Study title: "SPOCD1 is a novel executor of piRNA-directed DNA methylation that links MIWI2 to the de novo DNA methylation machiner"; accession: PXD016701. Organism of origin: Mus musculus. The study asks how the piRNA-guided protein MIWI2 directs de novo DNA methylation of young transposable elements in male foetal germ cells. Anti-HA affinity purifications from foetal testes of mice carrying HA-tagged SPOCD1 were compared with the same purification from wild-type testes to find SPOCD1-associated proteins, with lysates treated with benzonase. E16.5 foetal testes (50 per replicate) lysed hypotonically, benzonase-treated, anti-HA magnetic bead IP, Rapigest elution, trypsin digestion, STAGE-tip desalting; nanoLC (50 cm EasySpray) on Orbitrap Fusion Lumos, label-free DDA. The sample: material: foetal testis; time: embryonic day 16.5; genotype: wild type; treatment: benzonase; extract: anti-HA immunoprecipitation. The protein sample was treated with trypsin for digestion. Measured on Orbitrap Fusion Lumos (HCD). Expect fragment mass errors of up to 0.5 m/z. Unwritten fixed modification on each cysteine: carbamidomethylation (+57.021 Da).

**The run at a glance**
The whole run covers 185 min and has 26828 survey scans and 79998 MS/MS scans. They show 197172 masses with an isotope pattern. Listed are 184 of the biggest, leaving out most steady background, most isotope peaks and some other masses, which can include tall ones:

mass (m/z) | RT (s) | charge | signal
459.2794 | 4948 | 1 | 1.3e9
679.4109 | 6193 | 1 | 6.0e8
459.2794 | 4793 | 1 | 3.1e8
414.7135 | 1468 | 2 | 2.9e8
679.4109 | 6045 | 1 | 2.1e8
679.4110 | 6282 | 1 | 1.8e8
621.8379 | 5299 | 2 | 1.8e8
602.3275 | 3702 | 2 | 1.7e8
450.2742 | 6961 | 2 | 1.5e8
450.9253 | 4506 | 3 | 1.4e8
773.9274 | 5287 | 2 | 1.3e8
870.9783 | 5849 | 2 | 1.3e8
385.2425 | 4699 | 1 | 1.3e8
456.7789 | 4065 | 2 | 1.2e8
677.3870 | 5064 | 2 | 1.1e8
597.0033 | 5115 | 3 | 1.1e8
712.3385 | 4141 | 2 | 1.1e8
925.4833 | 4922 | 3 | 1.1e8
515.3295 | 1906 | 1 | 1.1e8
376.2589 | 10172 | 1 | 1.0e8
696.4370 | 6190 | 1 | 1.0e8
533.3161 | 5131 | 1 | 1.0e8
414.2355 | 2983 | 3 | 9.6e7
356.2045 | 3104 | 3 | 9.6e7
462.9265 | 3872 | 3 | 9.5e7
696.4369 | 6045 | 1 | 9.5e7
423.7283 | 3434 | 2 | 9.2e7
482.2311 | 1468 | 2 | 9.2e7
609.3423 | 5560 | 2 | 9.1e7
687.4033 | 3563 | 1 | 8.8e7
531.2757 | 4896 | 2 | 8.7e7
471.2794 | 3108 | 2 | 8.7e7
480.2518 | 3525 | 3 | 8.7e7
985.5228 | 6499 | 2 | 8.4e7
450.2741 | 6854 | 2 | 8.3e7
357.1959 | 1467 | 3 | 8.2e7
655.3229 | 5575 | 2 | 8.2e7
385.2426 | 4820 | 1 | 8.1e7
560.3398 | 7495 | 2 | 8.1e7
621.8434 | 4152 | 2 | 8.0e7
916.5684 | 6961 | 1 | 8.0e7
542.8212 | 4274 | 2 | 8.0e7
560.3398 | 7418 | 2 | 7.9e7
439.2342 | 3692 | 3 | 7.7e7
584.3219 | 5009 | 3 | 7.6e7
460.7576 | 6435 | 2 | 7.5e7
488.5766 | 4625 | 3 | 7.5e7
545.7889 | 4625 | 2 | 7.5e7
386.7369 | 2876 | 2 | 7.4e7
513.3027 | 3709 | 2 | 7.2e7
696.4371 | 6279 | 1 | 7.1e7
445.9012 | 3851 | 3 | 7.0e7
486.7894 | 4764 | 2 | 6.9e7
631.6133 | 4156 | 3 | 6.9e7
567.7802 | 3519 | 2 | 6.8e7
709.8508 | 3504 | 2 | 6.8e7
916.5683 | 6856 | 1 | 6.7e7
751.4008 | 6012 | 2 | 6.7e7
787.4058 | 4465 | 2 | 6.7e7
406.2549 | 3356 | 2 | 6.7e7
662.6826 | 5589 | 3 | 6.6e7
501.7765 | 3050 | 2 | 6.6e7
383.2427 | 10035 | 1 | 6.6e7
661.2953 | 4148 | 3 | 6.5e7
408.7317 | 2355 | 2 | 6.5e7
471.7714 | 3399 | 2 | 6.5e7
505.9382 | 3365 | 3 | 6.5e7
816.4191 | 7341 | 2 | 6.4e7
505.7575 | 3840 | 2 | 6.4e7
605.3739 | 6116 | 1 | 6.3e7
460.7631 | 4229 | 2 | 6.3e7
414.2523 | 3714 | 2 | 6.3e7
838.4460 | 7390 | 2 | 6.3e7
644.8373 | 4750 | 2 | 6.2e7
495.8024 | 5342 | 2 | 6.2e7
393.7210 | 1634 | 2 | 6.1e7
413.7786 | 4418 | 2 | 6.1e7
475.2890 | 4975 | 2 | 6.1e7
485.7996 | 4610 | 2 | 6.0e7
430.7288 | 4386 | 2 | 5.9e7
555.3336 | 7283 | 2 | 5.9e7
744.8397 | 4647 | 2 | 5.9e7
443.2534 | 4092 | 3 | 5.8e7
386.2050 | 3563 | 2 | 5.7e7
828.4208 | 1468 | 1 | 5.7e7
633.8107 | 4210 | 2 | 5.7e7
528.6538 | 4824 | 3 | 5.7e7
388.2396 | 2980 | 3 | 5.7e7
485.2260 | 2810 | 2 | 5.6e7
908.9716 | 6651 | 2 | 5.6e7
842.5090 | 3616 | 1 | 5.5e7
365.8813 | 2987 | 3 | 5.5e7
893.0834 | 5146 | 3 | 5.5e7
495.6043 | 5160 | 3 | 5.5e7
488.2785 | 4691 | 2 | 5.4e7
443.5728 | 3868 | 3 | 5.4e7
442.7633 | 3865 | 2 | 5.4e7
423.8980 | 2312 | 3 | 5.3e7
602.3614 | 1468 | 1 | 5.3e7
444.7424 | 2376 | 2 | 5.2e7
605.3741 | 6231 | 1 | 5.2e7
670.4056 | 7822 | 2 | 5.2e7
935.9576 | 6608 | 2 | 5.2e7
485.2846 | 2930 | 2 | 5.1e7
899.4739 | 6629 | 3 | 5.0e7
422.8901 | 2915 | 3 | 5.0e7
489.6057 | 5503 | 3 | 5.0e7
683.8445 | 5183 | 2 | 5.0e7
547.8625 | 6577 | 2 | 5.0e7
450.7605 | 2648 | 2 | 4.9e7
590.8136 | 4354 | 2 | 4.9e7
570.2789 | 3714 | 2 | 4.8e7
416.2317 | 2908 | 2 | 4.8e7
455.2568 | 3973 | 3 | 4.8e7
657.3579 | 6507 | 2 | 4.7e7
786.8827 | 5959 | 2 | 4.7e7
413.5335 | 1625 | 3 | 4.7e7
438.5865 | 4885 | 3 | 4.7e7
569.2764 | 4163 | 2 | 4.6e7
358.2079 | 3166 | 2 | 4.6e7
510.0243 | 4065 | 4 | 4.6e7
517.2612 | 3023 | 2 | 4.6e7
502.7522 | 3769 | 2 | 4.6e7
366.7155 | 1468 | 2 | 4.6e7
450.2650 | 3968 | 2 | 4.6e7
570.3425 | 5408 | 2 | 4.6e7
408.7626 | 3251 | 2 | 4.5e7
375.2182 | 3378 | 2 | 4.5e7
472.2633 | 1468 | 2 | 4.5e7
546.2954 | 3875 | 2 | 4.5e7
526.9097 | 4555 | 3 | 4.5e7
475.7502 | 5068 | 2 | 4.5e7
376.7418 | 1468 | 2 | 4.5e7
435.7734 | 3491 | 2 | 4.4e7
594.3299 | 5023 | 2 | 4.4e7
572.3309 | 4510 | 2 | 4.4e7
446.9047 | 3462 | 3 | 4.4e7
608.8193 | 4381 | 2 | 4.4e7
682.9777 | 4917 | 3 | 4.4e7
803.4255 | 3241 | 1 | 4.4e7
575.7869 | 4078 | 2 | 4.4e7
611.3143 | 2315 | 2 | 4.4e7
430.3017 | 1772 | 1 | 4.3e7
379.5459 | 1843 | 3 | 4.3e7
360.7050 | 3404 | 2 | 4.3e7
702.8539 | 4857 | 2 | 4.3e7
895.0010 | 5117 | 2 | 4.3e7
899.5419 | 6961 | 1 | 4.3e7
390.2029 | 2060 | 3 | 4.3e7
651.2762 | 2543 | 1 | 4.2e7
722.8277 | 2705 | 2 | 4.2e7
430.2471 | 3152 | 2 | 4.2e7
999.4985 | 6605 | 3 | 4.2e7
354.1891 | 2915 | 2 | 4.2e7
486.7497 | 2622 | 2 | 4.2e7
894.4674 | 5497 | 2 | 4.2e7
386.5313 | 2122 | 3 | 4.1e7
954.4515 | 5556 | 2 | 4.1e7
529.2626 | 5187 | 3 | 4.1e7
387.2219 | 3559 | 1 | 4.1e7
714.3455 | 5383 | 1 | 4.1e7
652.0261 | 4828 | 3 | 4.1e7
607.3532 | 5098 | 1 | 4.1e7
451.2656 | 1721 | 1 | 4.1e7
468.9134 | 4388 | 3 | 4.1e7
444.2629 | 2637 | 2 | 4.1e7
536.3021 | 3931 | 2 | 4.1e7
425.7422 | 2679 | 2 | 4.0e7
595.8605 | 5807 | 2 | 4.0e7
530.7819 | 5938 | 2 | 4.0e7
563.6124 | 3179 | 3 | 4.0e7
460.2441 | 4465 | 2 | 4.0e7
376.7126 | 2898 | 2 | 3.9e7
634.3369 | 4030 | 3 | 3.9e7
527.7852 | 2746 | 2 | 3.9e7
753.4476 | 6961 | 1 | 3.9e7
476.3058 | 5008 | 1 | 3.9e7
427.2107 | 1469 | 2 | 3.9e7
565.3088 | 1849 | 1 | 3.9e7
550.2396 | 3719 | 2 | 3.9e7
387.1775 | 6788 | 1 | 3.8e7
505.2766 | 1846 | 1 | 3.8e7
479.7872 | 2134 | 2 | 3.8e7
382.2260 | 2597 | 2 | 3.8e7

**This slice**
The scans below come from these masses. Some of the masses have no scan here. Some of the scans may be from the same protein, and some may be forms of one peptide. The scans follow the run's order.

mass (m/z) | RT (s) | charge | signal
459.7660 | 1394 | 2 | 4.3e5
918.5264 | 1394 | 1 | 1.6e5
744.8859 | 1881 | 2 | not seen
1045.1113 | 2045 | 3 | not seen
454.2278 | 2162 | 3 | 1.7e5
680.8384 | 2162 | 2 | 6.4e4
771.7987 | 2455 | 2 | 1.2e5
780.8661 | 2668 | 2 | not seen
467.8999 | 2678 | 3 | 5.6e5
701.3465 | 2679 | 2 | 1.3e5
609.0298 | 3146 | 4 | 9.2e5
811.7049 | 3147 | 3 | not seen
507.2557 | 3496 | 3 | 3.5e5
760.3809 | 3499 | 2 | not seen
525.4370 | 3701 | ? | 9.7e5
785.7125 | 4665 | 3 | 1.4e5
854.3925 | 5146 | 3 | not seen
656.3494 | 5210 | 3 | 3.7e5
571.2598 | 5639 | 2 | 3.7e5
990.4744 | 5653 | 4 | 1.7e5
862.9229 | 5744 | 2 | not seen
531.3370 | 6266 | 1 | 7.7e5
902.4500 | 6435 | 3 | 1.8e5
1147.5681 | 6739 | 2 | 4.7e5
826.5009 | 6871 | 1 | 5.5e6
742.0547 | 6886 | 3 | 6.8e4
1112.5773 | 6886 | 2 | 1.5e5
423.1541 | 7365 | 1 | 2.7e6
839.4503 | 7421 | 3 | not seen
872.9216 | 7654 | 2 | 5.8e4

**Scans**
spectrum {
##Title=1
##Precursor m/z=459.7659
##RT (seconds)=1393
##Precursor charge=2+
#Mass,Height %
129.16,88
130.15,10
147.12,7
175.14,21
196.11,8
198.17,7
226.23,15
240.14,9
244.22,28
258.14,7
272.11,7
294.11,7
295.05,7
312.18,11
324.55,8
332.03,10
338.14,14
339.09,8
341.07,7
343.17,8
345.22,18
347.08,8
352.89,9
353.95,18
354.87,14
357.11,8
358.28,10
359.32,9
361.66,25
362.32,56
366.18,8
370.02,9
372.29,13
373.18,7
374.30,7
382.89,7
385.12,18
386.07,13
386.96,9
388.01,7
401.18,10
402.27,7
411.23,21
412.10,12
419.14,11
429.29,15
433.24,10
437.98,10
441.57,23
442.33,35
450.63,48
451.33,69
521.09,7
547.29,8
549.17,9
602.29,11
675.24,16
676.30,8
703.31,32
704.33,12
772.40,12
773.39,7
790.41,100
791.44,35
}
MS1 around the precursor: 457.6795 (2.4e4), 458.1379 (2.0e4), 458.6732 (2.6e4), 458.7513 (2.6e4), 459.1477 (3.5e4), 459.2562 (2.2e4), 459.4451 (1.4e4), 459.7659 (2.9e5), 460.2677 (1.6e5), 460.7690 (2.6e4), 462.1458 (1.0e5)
Candidate sequences:
1. KSTTEKPK, 0.99
Protein: DNA (cytosine-5)-methyltransferase 3A (Dnmt3a, O88508)
Assigned peaks: y1 = 147.12, y2 = 244.22, y3 = 372.29, y5 = 602.29, y6 = 703.31, y7 = 790.41, b5 = 547.29, b6 = 675.24, b7 = 772.40, y1-H2O = 129.16, y2-H2O = 226.23, b2-H2O = 198.17, b4-NH3 = 401.18, parent-H2O^2+ = 450.63, b6 M+1 = 676.30, y6 M+1 = 704.33, y7 M+1 = 791.44

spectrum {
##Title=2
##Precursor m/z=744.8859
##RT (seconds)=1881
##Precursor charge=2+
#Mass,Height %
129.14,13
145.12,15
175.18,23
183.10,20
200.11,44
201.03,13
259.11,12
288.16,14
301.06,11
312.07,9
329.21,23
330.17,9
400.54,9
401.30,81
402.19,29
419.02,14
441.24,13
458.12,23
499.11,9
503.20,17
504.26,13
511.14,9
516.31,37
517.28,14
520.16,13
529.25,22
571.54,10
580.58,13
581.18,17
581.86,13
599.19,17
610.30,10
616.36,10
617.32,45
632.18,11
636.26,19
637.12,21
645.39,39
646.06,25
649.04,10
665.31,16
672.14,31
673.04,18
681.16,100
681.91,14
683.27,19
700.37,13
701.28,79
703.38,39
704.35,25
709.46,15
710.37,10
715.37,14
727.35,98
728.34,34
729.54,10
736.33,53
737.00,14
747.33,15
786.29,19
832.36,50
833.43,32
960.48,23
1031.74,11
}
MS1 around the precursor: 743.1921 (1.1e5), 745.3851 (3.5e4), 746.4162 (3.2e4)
Candidate sequences:
1. AQEEAKEAELSRK, 0.99
Protein: DnaJ homolog subfamily C member 9 (Dnajc9, Q91WN1)
Assigned peaks: y4 = 503.20, y6 = 703.38, y7 = 832.36, y8 = 960.48, y9^2+ = 516.31, y11^2+ = 645.39, y12^2+ = 709.46, b2 = 200.11, b3 = 329.21, b4 = 458.12, b5 = 529.25, b7 = 786.29, y1-H2O = 129.14, b2-NH3 = 183.10, b3-NH3 = 312.07, b5-H2O = 511.14, a3 = 301.06, parent-H2O^2+ = 736.33, y7 M+1 = 833.43

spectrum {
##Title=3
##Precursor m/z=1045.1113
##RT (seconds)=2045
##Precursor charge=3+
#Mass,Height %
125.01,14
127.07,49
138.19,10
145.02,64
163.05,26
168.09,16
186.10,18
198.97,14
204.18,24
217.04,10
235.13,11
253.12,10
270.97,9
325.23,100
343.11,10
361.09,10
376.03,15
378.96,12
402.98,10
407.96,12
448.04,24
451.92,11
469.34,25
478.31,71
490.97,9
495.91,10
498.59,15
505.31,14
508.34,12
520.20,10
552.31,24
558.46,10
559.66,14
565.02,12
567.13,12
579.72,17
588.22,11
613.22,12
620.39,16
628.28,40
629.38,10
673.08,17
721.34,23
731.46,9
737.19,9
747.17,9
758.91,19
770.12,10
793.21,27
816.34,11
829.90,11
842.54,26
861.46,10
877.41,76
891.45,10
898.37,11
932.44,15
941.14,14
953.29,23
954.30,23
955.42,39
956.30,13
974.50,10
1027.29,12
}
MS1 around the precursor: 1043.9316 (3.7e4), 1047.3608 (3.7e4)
Candidate sequences: none found

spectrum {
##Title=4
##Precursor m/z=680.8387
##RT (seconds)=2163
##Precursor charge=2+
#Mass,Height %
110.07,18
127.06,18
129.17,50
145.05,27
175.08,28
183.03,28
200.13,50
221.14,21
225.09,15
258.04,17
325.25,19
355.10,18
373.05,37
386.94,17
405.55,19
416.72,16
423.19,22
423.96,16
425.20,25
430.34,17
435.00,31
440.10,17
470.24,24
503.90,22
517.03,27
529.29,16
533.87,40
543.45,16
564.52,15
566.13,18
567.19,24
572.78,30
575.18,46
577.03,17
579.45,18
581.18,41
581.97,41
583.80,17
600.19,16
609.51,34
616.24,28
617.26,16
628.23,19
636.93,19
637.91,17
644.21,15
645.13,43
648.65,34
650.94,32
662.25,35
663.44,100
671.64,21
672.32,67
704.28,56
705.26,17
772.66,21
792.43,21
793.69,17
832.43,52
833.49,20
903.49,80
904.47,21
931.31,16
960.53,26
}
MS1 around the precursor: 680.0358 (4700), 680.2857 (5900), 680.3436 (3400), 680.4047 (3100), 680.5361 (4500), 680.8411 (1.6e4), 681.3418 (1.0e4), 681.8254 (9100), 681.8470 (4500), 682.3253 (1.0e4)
Compared with scan 2, the neutral mass is about 128.09 Da lighter. Recurring here: scan 2's b2 and b5. Moved by the same mass, divided by the ion's charge: that scan's y6 to 575.18 (y5 here), y7 to 704.28 (y6 here), y8 to 832.43 (y7 here), y11^2+ to 581.18 (y10^2+ here).
Candidate sequences:
1. AQEEAKEAELSR, 0.99
Protein: DnaJ homolog subfamily C member 9 (Dnajc9, Q91WN1)
Assigned peaks: y1 = 175.08, y5 = 575.18, y6 = 704.28, y7 = 832.43, y7^2+ = 416.72, y8 = 903.49, y10^2+ = 581.18, b2 = 200.13, b5 = 529.29, b2-NH3 = 183.03, b4-H2O = 440.10, y6 M+1 = 705.26, y7 M+1 = 833.49, y8 M+1 = 904.47

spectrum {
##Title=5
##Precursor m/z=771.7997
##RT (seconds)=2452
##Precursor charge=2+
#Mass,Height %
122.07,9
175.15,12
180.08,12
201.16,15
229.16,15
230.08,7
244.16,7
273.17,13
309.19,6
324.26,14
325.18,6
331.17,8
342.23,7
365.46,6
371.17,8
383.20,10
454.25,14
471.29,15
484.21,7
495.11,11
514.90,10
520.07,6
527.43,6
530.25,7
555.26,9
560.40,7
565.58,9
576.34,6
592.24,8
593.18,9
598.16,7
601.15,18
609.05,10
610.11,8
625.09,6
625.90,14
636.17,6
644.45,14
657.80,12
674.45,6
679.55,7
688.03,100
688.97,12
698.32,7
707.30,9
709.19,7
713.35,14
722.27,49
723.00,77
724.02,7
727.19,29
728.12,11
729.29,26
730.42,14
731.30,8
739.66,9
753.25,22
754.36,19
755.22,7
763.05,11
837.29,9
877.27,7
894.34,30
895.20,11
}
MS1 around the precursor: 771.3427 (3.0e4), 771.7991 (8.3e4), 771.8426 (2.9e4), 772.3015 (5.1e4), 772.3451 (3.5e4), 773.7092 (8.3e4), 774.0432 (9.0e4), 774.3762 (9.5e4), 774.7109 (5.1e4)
Candidate sequences:
1. EVLM[+15.9949]CGNNNCCR, 0.99
Protein: DNA (cytosine-5)-methyltransferase 3A (Dnmt3a, O88508)
Assigned peaks: y1 = 175.15, y3 = 495.11, y4 = 609.05, y5 = 723.00, y6 = 837.29, y7 = 894.34, y9^2+ = 601.15, y10^2+ = 657.80, y11^2+ = 707.30, b2 = 229.16, b3 = 342.23, y4-NH3 = 592.24, y7-NH3 = 877.27, b3-H2O = 324.26, b4-H2O = 471.29, a2 = 201.16, parent-H2O^2+ = 763.05, y5 M+1 = 724.02, y7 M+1 = 895.20

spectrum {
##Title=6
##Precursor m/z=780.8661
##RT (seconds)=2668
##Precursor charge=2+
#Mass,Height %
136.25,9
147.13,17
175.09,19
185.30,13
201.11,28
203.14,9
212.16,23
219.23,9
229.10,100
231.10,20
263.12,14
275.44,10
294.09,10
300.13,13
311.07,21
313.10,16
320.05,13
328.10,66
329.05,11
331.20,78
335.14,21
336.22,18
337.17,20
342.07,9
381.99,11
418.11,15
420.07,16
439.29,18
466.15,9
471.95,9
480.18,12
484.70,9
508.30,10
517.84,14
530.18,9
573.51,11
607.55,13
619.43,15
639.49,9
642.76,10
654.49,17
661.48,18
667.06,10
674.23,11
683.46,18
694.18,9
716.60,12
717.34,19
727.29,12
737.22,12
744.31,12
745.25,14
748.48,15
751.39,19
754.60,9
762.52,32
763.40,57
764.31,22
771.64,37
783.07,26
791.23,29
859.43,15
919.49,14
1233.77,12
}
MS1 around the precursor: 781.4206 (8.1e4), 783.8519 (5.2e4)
Candidate sequences:
1. NNVAENQSRVETEA, 0.90
Protein: Peptidyl-prolyl cis-trans isomerase FKBP4 (Fkbp4, P30416)
Assigned peaks: y2 = 219.23, y3 = 320.05, y7 = 791.23, y8 = 919.49, y12^2+ = 667.06, b2 = 229.10, b3 = 328.10, y5-H2O = 530.18, b2-NH3 = 212.16, b3-NH3 = 311.07, b4-NH3 = 381.99, a3 = 300.13, a2 or y2-H2O = 201.11, parent-H2O^2+ = 771.64

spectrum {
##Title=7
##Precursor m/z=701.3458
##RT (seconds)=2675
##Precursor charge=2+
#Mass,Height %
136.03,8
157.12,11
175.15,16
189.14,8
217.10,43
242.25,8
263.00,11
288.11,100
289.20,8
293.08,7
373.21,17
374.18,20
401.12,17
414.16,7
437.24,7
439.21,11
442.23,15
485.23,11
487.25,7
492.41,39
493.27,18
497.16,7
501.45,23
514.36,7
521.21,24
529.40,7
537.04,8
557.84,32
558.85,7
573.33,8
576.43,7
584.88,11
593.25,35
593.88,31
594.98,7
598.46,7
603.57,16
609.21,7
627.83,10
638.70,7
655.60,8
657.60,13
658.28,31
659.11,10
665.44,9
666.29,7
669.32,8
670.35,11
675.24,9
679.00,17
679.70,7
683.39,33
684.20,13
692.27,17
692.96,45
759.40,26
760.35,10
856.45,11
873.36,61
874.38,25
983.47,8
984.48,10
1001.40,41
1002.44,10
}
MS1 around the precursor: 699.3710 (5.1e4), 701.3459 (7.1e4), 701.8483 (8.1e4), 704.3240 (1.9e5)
Candidate sequences:
1. SEAIQNTHFQAR, 0.99
Protein: Focadhesin (Focad, A2AKG8)
Assigned peaks: y1 = 175.15, y3 = 374.18, y4 = 521.21, y5 = 658.28, y6 = 759.40, y7 = 873.36, y7^2+ = 437.24, y8 = 1001.40, y8^2+ = 501.45, y9^2+ = 557.84, y10^2+ = 593.25, b2 = 217.10, b3 = 288.11, b4 = 401.12, b5 = 529.40, y1-H2O = 157.12, y8-H2O = 983.47, a2 = 189.14, a4 = 373.21, parent-H2O^2+ = 692.27, y5 M+1 = 659.11, y6 M+1 = 760.35, y7 M+1 = 874.38, y8 M+1 = 1002.44

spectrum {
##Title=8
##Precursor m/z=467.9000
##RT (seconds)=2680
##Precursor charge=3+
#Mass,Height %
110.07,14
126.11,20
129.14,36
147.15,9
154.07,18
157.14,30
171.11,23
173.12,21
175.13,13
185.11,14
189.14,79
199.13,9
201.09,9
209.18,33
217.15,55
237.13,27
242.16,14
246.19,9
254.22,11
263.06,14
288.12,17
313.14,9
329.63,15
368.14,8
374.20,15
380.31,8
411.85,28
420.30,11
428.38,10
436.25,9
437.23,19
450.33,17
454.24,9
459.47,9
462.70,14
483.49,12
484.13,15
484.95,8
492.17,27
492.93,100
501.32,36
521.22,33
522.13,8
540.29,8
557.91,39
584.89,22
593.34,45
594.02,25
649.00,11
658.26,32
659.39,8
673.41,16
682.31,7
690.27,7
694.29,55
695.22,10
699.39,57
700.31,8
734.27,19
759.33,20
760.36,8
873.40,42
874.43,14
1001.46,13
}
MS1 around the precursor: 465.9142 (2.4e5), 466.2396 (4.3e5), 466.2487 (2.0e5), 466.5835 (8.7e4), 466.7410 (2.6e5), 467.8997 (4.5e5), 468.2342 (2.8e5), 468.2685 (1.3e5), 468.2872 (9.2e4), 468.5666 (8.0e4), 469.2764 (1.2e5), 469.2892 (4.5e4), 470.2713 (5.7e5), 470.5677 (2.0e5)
The same neutral mass as scan 7, in a different charge state and at about the same time. The peaks in common include that scan's y5, y6, y7, y7^2+, y8, y8^2+, y9^2+ and y10^2+.
Candidate sequences:
1. SEAIQNTHFQAR, 0.99
Protein: Focadhesin (Focad, A2AKG8)
Assigned peaks: y1 = 175.13, y2 = 246.19, y3 = 374.20, y4 = 521.22, y5 = 658.26, y5^2+ = 329.63, y6 = 759.33, y6^2+ = 380.31, y7 = 873.40, y7^2+ = 437.23, y8 = 1001.46, y8^2+ = 501.32, y9^2+ = 557.91, y10^2+ = 593.34, b2 = 217.15, b3 = 288.12, b6-H2O^2+ = 313.14, a2 = 189.14, H immonium = 110.07, y4 M+1 = 522.13, y5 M+1 = 659.39, y6 M+1 = 760.36, y7 M+1 = 874.43

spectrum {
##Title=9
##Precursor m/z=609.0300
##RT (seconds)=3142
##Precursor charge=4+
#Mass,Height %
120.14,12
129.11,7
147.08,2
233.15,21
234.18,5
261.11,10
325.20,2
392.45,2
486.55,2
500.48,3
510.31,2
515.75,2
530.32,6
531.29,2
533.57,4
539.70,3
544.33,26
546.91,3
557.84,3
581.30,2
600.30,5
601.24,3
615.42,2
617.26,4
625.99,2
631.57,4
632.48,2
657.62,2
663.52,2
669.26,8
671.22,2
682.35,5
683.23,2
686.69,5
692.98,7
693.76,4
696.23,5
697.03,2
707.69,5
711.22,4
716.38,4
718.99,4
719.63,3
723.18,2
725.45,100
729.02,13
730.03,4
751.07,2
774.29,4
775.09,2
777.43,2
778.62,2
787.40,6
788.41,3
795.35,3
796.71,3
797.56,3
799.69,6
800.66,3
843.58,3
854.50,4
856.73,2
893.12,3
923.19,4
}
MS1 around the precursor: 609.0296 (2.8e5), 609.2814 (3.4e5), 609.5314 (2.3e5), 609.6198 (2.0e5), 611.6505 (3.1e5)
Candidate sequences:
1. LFPACHDSDESDSGKAVEVQNK, 0.99
Protein: DNA (cytosine-5)-methyltransferase 3A (Dnmt3a, O88508)
Assigned peaks: y1 = 147.08, y5 = 617.26, y6 = 716.38, y7 = 787.40, y16^2+ = 854.50, y18^3+ = 669.26, y1-H2O = 129.11, a2 = 233.15, y2 or b2 = 261.11, y20^3+ or b20^3+ = 725.45, F immonium = 120.14, y7 M+1 = 788.41

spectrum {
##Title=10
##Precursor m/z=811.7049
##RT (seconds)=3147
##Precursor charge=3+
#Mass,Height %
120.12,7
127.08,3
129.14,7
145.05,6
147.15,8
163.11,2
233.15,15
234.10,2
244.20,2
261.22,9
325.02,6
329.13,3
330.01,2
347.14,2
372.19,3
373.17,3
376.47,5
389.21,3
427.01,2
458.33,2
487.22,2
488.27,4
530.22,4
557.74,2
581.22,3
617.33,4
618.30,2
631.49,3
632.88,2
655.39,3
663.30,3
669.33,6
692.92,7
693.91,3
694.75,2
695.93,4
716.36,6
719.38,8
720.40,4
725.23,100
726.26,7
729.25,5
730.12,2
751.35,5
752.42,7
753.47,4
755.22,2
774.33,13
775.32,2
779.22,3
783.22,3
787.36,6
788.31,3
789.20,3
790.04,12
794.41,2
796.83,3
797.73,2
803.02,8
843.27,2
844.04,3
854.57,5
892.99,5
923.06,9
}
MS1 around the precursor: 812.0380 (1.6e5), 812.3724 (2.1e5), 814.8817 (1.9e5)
The same neutral mass as scan 9, at another charge and at about the same time. The peaks in common include that scan's y1, y5, y6, y7 and y16^2+.
Candidate sequences:
1. LFPACHDSDESDSGKAVEVQNK, 0.99
Protein: DNA (cytosine-5)-methyltransferase 3A (Dnmt3a, O88508)
Assigned peaks: y1 = 147.15, y3 = 389.21, y4 = 488.27, y5 = 617.33, y6 = 716.36, y7 = 787.36, y12^2+ = 631.49, y13^2+ = 695.93, y16^2+ = 854.57, y17^2+ = 923.06, y21^3+ = 774.33, y1-H2O = 129.14, a2 = 233.15, y2 or b2 = 261.22, y20^3+ or b20^3+ = 725.23, F immonium = 120.12, y5 M+1 = 618.30, y7 M+1 = 788.31

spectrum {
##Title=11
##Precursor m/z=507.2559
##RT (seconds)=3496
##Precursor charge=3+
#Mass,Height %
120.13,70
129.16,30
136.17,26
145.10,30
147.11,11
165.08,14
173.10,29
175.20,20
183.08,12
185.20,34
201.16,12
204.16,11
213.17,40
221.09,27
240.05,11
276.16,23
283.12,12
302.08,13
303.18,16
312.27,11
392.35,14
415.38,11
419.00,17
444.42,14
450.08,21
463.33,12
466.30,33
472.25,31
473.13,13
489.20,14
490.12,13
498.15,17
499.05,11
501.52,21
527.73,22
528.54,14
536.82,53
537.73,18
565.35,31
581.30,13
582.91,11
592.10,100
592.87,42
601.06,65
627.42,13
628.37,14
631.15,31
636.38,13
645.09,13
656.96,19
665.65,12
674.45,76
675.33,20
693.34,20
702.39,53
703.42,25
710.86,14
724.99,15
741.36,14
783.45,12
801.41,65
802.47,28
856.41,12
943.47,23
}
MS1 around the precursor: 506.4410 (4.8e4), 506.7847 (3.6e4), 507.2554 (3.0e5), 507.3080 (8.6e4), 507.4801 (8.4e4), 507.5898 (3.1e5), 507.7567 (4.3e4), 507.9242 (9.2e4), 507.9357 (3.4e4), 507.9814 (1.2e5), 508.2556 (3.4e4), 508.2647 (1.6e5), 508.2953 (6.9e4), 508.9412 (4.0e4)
Candidate sequences:
1. ATFQESYQVYKR, 0.99
Protein: Arginyl-tRNA--protein transferase 1 (Ate1, Q9Z2A5)
Assigned peaks: y1 = 175.20, y2 = 303.18, y3 = 466.30, y4 = 565.35, y5 = 693.34, y6 = 856.41, y7 = 943.47, y7^2+ = 472.25, y8^2+ = 536.82, y9^2+ = 601.06, y10^2+ = 674.45, y11^2+ = 724.99, b2 = 173.10, b3-H2O = 302.08, a2 = 145.10, b9^2+ or y8-H2O^2+ = 527.73, parent-H2O^3+ = 501.52, F immonium = 120.13, Y immonium = 136.17

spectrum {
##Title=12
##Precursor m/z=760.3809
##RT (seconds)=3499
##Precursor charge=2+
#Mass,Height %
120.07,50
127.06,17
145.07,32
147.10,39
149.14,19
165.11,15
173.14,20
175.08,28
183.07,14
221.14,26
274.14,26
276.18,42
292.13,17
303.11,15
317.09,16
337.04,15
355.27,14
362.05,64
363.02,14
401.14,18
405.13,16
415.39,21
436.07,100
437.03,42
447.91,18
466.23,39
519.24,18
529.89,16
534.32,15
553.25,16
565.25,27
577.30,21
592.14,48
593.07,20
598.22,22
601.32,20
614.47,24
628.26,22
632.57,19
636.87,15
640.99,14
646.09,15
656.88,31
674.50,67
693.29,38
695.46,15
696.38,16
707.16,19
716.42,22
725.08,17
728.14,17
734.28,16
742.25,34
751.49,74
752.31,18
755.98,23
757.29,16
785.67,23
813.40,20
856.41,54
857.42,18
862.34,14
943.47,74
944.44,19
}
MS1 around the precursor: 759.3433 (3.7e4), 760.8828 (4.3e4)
Same neutral mass as scan 11, in a different charge state and at about the same time. Shared peaks include scan 11's y1, y2, y3, y4, y5, y6, y7 and y10^2+.
Candidate sequences:
1. ATFQESYQVYKR, 0.99
Protein: Arginyl-tRNA--protein transferase 1 (Ate1, Q9Z2A5)
Assigned peaks: y1 = 175.08, y2 = 303.11, y3 = 466.23, y4 = 565.25, y5 = 693.29, y6 = 856.41, y7 = 943.47, y10^2+ = 674.50, b2 = 173.14, b5 = 577.30, a2 = 145.07, a3 = 292.13, parent-H2O^2+ = 751.49, F immonium = 120.07, y6 M+1 = 857.42, y7 M+1 = 944.44

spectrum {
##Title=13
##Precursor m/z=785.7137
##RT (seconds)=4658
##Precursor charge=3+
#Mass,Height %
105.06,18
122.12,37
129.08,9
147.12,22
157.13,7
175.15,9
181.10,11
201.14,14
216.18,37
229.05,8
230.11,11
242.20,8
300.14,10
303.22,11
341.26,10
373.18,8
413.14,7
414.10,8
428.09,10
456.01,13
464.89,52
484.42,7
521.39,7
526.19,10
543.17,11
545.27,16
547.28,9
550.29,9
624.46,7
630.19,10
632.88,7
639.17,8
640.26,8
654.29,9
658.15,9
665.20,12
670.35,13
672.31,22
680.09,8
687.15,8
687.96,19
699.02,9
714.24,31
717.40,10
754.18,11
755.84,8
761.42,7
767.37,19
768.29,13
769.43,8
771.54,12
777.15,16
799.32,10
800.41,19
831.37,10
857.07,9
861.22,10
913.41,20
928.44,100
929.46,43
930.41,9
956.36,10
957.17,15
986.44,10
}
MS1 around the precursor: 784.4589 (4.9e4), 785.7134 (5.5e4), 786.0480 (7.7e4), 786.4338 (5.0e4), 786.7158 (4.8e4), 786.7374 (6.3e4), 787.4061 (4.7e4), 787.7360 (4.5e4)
Candidate sequences:
1. SQPMAQDSGPSDLLPNGDLEKR, 0.99
Protein: DNA (cytosine-5)-methyltransferase 3A (Dnmt3a, O88508)
Assigned peaks: y1 = 175.15, y2 = 303.22, y4 = 545.27, y6 = 717.40, y7 = 831.37, y8 = 928.44, y8^2+ = 464.89, y9^2+ = 521.39, y14^2+ = 755.84, y15^2+ = 799.32, y16^2+ = 857.07, y18^2+ = 956.36, b2 = 216.18, b13^2+ = 658.15, b14^2+ or y20^3+ = 714.24, y8 M+1 = 929.46

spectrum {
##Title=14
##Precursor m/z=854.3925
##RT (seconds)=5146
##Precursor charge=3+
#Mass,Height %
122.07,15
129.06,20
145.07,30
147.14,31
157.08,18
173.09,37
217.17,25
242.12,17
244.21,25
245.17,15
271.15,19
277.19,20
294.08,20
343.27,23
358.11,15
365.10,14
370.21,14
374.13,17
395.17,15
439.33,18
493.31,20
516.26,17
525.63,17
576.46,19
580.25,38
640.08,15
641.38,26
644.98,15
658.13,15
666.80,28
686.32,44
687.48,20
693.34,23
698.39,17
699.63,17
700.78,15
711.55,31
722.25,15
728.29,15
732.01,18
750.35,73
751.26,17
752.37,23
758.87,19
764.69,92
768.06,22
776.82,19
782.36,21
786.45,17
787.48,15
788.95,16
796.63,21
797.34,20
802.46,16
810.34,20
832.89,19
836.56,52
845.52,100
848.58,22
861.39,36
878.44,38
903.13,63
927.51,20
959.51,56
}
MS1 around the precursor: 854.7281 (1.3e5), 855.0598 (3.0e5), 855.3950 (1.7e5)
Candidate sequences:
1. TASQPCHPEMCLSALQGLSQAM[+15.9949]K, 0.99
Protein: Focadhesin (Focad, A2AKG8)
Assigned peaks: y1 = 147.14, y2 = 294.08, y3 = 365.10, y4 = 493.31, y5 = 580.25, y6 = 693.34, y7 = 750.35, y8 = 878.44, b2 = 173.09, b7 = 782.36, y1-H2O = 129.06, b3-H2O = 242.12, b4-H2O = 370.21, b11-H2O^2+ = 641.38, a2 = 145.07, b8-H2O or y8-NH3 = 861.39, parent-H2O^3+ = 848.58, y7 M+1 = 751.26

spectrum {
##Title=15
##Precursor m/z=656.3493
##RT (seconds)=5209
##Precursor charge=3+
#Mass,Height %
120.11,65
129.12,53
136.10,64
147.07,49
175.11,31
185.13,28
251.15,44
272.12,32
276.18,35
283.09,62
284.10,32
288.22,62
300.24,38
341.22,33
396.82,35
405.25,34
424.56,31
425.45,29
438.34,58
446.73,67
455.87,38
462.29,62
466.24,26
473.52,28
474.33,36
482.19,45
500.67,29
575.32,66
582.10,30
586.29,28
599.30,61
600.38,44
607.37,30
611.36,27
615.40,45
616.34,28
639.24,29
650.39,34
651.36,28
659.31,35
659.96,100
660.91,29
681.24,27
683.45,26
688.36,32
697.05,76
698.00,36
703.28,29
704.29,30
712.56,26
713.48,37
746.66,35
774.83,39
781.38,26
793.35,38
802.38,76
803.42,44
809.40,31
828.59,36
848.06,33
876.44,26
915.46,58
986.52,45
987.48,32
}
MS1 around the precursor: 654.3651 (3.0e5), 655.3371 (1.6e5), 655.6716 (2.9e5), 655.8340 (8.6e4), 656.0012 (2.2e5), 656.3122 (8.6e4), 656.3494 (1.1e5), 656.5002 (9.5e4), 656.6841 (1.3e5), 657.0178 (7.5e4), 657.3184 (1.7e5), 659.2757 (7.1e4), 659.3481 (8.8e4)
Candidate sequences:
1. IHQSTNQTAALNLLWEK, 0.99
Protein: Focadhesin (Focad, A2AKG8)
Assigned peaks: y1 = 147.07, y2 = 276.18, y3 = 462.29, y4 = 575.32, y5 = 688.36, y6 = 802.38, y7 = 915.46, y8 = 986.52, b2 = 251.15, b4 = 466.24, b6 = 681.24, b6^2+ = 341.22, b7 = 809.40, b7^2+ = 405.25, b8^2+ = 455.87, b13^2+ = 697.05, a7 = 781.38, parent-H2O^3+ = 650.39, y6 M+1 = 803.42, y8 M+1 = 987.48

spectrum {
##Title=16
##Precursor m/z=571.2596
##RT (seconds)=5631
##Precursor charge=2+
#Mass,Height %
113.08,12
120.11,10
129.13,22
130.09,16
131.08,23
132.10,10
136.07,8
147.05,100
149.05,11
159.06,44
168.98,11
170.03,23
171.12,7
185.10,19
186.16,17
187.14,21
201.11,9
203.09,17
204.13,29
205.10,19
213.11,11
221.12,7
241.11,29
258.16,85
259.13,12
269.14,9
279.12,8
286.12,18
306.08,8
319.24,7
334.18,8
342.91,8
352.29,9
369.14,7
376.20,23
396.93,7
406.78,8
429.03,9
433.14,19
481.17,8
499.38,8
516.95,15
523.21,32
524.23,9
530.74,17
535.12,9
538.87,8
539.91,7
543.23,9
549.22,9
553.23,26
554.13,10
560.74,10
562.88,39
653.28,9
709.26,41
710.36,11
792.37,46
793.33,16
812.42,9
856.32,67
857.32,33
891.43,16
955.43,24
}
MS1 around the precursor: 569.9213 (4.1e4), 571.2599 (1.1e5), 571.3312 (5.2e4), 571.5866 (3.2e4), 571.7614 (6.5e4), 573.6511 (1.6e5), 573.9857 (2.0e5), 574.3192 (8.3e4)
Candidate sequences:
1. WVM[+15.9949]WFGDGK, 0.99
Protein: DNA (cytosine-5)-methyltransferase 3A (Dnmt3a, O88508)
Assigned peaks: y1 = 147.05, y2 = 204.13, y3 = 319.24, y4 = 376.20, y5 = 523.21, y6 = 709.26, y7 = 856.32, y8 = 955.43, b2 = 286.12, b3 = 433.14, y1-H2O = 129.13, a2 = 258.16, F immonium = 120.11, y5 M+1 = 524.23, y6 M+1 = 710.36, y7 M+1 = 857.32

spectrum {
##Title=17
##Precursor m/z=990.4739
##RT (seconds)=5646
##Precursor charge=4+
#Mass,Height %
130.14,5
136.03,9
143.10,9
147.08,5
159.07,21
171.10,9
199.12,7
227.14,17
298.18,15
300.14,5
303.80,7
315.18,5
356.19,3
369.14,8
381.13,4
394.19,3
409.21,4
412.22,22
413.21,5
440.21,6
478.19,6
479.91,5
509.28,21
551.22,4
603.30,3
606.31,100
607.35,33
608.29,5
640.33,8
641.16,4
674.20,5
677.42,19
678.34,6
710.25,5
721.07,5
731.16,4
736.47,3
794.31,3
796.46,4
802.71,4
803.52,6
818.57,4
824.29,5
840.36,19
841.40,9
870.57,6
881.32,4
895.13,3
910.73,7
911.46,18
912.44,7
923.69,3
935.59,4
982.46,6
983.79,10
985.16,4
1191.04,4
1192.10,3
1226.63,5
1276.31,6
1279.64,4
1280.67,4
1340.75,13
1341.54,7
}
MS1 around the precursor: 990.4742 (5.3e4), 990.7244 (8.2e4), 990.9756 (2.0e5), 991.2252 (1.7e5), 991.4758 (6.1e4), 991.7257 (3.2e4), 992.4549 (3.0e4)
Candidate sequences:
1. GLEPPEEEKNPYKEVYTDM[+15.9949]WVEPEAAAYAPPPPAK, 0.99
Protein: DNA (cytosine-5)-methyltransferase 3A (Dnmt3a, O88508)
Assigned peaks: y1 = 147.08, y3 = 315.18, y4 = 412.22, y5 = 509.28, y6 = 606.31, y7 = 677.42, y8 = 840.36, y9 = 911.46, y10 = 982.46, y13 = 1279.64, y13^2+ = 640.33, b2 = 171.10, b3 = 300.14, b8 = 881.32, b15^2+ = 870.57, b20^2+ = 1226.63, b22^2+ = 1340.75, y1-NH3 = 130.14, y3-NH3 = 298.18, y4-H2O = 394.19, a2 = 143.10, a4 = 369.14, Y immonium = 136.03, W immonium = 159.07, y4 M+1 = 413.21, y6 M+1 = 607.35, y7 M+1 = 678.34, y8 M+1 = 841.40, y9 M+1 = 912.44

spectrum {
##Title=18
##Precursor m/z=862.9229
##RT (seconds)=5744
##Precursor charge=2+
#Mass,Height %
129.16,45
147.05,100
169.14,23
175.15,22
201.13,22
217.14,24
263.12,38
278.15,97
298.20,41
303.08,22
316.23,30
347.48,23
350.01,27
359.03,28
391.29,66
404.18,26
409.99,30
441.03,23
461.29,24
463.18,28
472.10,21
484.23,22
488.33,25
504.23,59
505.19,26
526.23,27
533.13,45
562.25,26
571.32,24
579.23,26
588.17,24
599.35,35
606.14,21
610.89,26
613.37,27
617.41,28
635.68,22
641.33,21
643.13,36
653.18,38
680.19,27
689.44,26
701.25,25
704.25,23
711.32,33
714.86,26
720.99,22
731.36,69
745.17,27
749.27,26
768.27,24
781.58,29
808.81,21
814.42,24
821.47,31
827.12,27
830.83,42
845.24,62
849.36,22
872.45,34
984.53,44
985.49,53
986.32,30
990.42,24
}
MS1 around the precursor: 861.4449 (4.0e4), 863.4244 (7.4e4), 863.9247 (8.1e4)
Candidate sequences:
1. LSDM[+15.9949]SGQQMNLLLMK, 0.90
2. LSDMSGQQM[+15.9949]NLLLMK, 0.05
Positional isomers that this scan does not fully resolve.
Protein: Focadhesin (Focad, A2AKG8)
Assigned peaks, assuming the first: y1 = 147.05, y2 = 278.15, y3 = 391.29, y4 = 504.23, y5 = 617.41, y6 = 731.36, y8 = 990.42, b2 = 201.13, b3 = 316.23, b4 = 463.18, y1-H2O = 129.16, y5-H2O = 599.35, b3-H2O = 298.20, a6 = 579.23, y4 M+1 = 505.19

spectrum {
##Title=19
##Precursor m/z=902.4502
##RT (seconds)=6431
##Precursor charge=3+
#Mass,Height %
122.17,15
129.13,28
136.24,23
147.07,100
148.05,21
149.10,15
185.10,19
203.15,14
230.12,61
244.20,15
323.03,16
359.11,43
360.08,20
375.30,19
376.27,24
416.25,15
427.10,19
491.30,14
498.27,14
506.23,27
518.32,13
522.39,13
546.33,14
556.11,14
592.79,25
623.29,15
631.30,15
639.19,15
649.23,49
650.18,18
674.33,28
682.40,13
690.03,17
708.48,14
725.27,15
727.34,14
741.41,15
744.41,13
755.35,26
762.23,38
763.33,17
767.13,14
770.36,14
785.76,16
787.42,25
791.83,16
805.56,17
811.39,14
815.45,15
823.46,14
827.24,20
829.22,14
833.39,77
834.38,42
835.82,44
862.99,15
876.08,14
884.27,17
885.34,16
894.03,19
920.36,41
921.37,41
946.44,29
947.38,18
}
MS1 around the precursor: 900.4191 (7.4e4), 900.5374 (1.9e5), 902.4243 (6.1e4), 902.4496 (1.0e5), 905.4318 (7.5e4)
Candidate sequences: not identified

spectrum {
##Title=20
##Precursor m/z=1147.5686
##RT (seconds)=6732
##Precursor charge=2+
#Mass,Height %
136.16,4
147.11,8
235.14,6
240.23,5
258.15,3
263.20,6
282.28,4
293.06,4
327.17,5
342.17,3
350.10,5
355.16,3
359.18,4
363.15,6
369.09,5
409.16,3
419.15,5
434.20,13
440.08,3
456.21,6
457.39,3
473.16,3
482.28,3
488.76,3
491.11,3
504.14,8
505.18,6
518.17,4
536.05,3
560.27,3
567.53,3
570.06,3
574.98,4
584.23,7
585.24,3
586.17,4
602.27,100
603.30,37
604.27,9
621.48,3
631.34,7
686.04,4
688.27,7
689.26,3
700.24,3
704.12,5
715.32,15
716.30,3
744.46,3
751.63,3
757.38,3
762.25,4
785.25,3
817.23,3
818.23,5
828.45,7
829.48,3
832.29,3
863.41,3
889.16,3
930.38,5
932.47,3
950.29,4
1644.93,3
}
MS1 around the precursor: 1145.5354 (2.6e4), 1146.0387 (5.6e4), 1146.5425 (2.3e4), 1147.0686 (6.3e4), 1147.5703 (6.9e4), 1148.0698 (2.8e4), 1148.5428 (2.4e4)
Candidate sequences:
1. VYEGSILEADCDILIPAASEK at M+1, 0.90
Protein: Glutamate dehydrogenase 1, mitochondrial (Glud1, P26443)
Assigned peaks: y1 = 147.11, y3 = 363.15, y4 = 434.20, y6 = 602.27, y7 = 715.32, y8 = 828.45, y15 = 1644.93, b2 = 263.20, b7 = 762.25, y2-H2O = 258.15, y6-H2O = 584.23, b5-H2O = 518.17, b6-H2O = 631.34, b7-H2O = 744.46, a2 = 235.14, a8 = 863.41, Y immonium = 136.16, y6 M+1 = 603.30, y7 M+1 = 716.30, y8 M+1 = 829.48

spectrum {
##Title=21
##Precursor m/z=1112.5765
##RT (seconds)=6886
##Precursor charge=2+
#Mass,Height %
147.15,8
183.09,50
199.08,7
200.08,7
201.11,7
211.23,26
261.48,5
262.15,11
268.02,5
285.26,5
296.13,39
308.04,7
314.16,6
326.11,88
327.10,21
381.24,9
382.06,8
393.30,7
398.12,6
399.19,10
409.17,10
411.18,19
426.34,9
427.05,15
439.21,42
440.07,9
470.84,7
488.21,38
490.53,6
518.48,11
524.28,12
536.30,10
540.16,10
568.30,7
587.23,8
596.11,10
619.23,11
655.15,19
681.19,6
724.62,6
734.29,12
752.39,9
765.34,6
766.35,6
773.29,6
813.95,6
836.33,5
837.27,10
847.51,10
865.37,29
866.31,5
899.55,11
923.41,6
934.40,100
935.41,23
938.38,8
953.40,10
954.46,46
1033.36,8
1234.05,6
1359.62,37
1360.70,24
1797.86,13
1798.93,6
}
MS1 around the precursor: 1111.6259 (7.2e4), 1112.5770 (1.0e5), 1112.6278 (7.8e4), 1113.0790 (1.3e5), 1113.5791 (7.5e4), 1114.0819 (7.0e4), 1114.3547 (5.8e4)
Candidate sequences:
1. ESPIPIDIPSAAVPSYVPESR, 0.99
Protein: Roquin-1 (Rc3h1, Q4VGL6)
Assigned peaks: y2 = 262.15, y4 = 488.21, y5 = 587.23, y7 = 837.27, y8 = 934.40, y9 = 1033.36, y13 = 1359.62, y17 = 1797.86, y17^2+ = 899.55, b3 = 314.16, b4 = 427.05, b5 = 524.28, b7 = 752.39, b8 = 865.37, b2-H2O = 199.08, b3-H2O = 296.13, b4-H2O = 409.17, b6-H2O = 619.23, b7-H2O = 734.29, b8-H2O = 847.51, a4 = 399.19, b8 M+1 = 866.31, y8 M+1 = 935.41, y13 M+1 = 1360.70, y17 M+1 = 1798.93

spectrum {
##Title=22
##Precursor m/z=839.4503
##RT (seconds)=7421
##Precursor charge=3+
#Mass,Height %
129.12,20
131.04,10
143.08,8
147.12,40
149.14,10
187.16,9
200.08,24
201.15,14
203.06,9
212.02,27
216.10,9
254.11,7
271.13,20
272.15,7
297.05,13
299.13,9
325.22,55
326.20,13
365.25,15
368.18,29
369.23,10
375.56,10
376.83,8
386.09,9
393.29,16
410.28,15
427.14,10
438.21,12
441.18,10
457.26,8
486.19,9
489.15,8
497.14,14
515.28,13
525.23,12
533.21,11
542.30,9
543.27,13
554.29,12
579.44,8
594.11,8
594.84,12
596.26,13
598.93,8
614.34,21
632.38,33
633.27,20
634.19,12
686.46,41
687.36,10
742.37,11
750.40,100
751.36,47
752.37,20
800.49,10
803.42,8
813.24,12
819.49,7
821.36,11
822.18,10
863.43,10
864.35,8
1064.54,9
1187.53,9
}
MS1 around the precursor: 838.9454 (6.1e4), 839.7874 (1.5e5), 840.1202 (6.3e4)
Candidate sequences:
1. VTTQLAQADSSQVPNLIPVLM[+15.9949]FK, 0.99
Protein: Focadhesin (Focad, A2AKG8)
Assigned peaks: y1 = 147.12, y3 = 441.18, y4 = 554.29, y6 = 750.40, y7 = 863.43, y8^2+ = 489.15, y10 = 1187.53, y10^2+ = 594.11, b5 = 543.27, b6 = 614.34, b7 = 742.37, y1-H2O = 129.12, a5 = 515.28, y6 M+1 = 751.36

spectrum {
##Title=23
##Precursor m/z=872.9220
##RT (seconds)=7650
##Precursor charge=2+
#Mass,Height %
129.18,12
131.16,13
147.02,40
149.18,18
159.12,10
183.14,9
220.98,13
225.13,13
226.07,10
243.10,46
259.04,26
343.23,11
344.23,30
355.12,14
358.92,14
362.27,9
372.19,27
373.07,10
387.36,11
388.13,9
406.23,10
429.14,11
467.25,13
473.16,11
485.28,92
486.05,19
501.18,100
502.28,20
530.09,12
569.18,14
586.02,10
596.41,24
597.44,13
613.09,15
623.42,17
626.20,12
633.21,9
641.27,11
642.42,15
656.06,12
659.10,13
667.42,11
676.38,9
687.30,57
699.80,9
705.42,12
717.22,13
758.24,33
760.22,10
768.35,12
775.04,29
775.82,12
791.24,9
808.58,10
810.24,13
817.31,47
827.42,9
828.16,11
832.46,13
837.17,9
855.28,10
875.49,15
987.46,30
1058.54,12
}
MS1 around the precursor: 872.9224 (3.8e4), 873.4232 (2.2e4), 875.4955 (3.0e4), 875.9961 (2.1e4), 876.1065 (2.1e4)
Candidate sequences:
1. [-17.0265]-QM[+15.9949]IEWALGGFQPSGPK, 0.99
Protein: DNA (cytosine-5)-methyltransferase 3A (Dnmt3a, O88508)
Assigned peaks: y1 = 147.02, y4 = 388.13, y5 = 485.28, y7 = 760.22, y8 = 817.31, y10 = 987.46, y11 = 1058.54, b2 = 259.04, b3 = 372.19, b4 = 501.18, b6 = 758.24, y5-H2O = 467.25, b3-NH3 = 355.12, a4 = 473.16, b5 or y13^2+ = 687.30, W immonium = 159.12, b4 M+1 = 502.28

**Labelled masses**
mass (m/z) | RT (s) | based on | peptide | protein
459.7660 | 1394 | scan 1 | KSTTEKPK | Dnmt3a
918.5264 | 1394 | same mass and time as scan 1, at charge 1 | KSTTEKPK | Dnmt3a
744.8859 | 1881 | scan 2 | AQEEAKEAELSRK | Dnajc9
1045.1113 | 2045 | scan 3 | unlabelled | -
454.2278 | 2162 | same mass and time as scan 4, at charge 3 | AQEEAKEAELSR | Dnajc9
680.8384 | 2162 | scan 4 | AQEEAKEAELSR | Dnajc9
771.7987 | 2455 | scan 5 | EVLM[+15.9949]CGNNNCCR | Dnmt3a
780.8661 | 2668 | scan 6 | NNVAENQSRVETEA | Fkbp4
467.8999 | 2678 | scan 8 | SEAIQNTHFQAR | Focad
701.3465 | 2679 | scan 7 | SEAIQNTHFQAR | Focad
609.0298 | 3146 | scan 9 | LFPACHDSDESDSGKAVEVQNK | Dnmt3a
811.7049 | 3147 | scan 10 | LFPACHDSDESDSGKAVEVQNK | Dnmt3a
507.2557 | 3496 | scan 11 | ATFQESYQVYKR | Ate1
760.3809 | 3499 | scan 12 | ATFQESYQVYKR | Ate1
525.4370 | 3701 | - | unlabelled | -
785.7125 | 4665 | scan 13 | SQPMAQDSGPSDLLPNGDLEKR | Dnmt3a
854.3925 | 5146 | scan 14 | TASQPCHPEMCLSALQGLSQAM[+15.9949]K | Focad
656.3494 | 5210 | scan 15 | IHQSTNQTAALNLLWEK | Focad
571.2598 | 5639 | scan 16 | WVM[+15.9949]WFGDGK | Dnmt3a
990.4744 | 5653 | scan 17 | GLEPPEEEKNPYKEVYTDM[+15.9949]WVEPEAAAYAPPPPAK | Dnmt3a
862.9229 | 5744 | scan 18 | LSDM[+15.9949]SGQQMNLLLMK (site uncertain) | Focad
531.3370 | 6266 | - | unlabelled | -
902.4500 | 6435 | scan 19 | unlabelled | -
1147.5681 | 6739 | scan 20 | VYEGSILEADCDILIPAASEK at M+1 | Glud1
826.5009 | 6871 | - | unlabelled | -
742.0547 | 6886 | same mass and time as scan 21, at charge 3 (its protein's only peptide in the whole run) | ESPIPIDIPSAAVPSYVPESR | Rc3h1 (rests on one peptide)
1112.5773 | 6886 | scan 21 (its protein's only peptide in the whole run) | ESPIPIDIPSAAVPSYVPESR | Rc3h1 (rests on one peptide)
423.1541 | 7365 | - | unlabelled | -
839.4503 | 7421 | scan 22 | VTTQLAQADSSQVPNLIPVLM[+15.9949]FK | Focad
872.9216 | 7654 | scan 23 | [-17.0265]-QM[+15.9949]IEWALGGFQPSGPK | Dnmt3a

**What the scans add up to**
- Scans 1, 5, 9, 10, 13, 16, 17 and 23: 7 peptides of DNA (cytosine-5)-methyltransferase 3A (Dnmt3a, O88508). These scans cover residues 72-93, 323-331, 379-451, 455-462 and 541-552 of its 908 residues.
- Scans 2 and 4: 2 peptides of DnaJ homolog subfamily C member 9 (Dnajc9, Q91WN1). These scans cover residues 193-205 of its 259 residues.
- Scans 7, 8, 14, 15, 18 and 22: 5 peptides of Focadhesin (Focad, A2AKG8). These scans cover residues 38-54, 474-496, 1102-1116, 1292-1303 and 1493-1515 of its 1798 residues.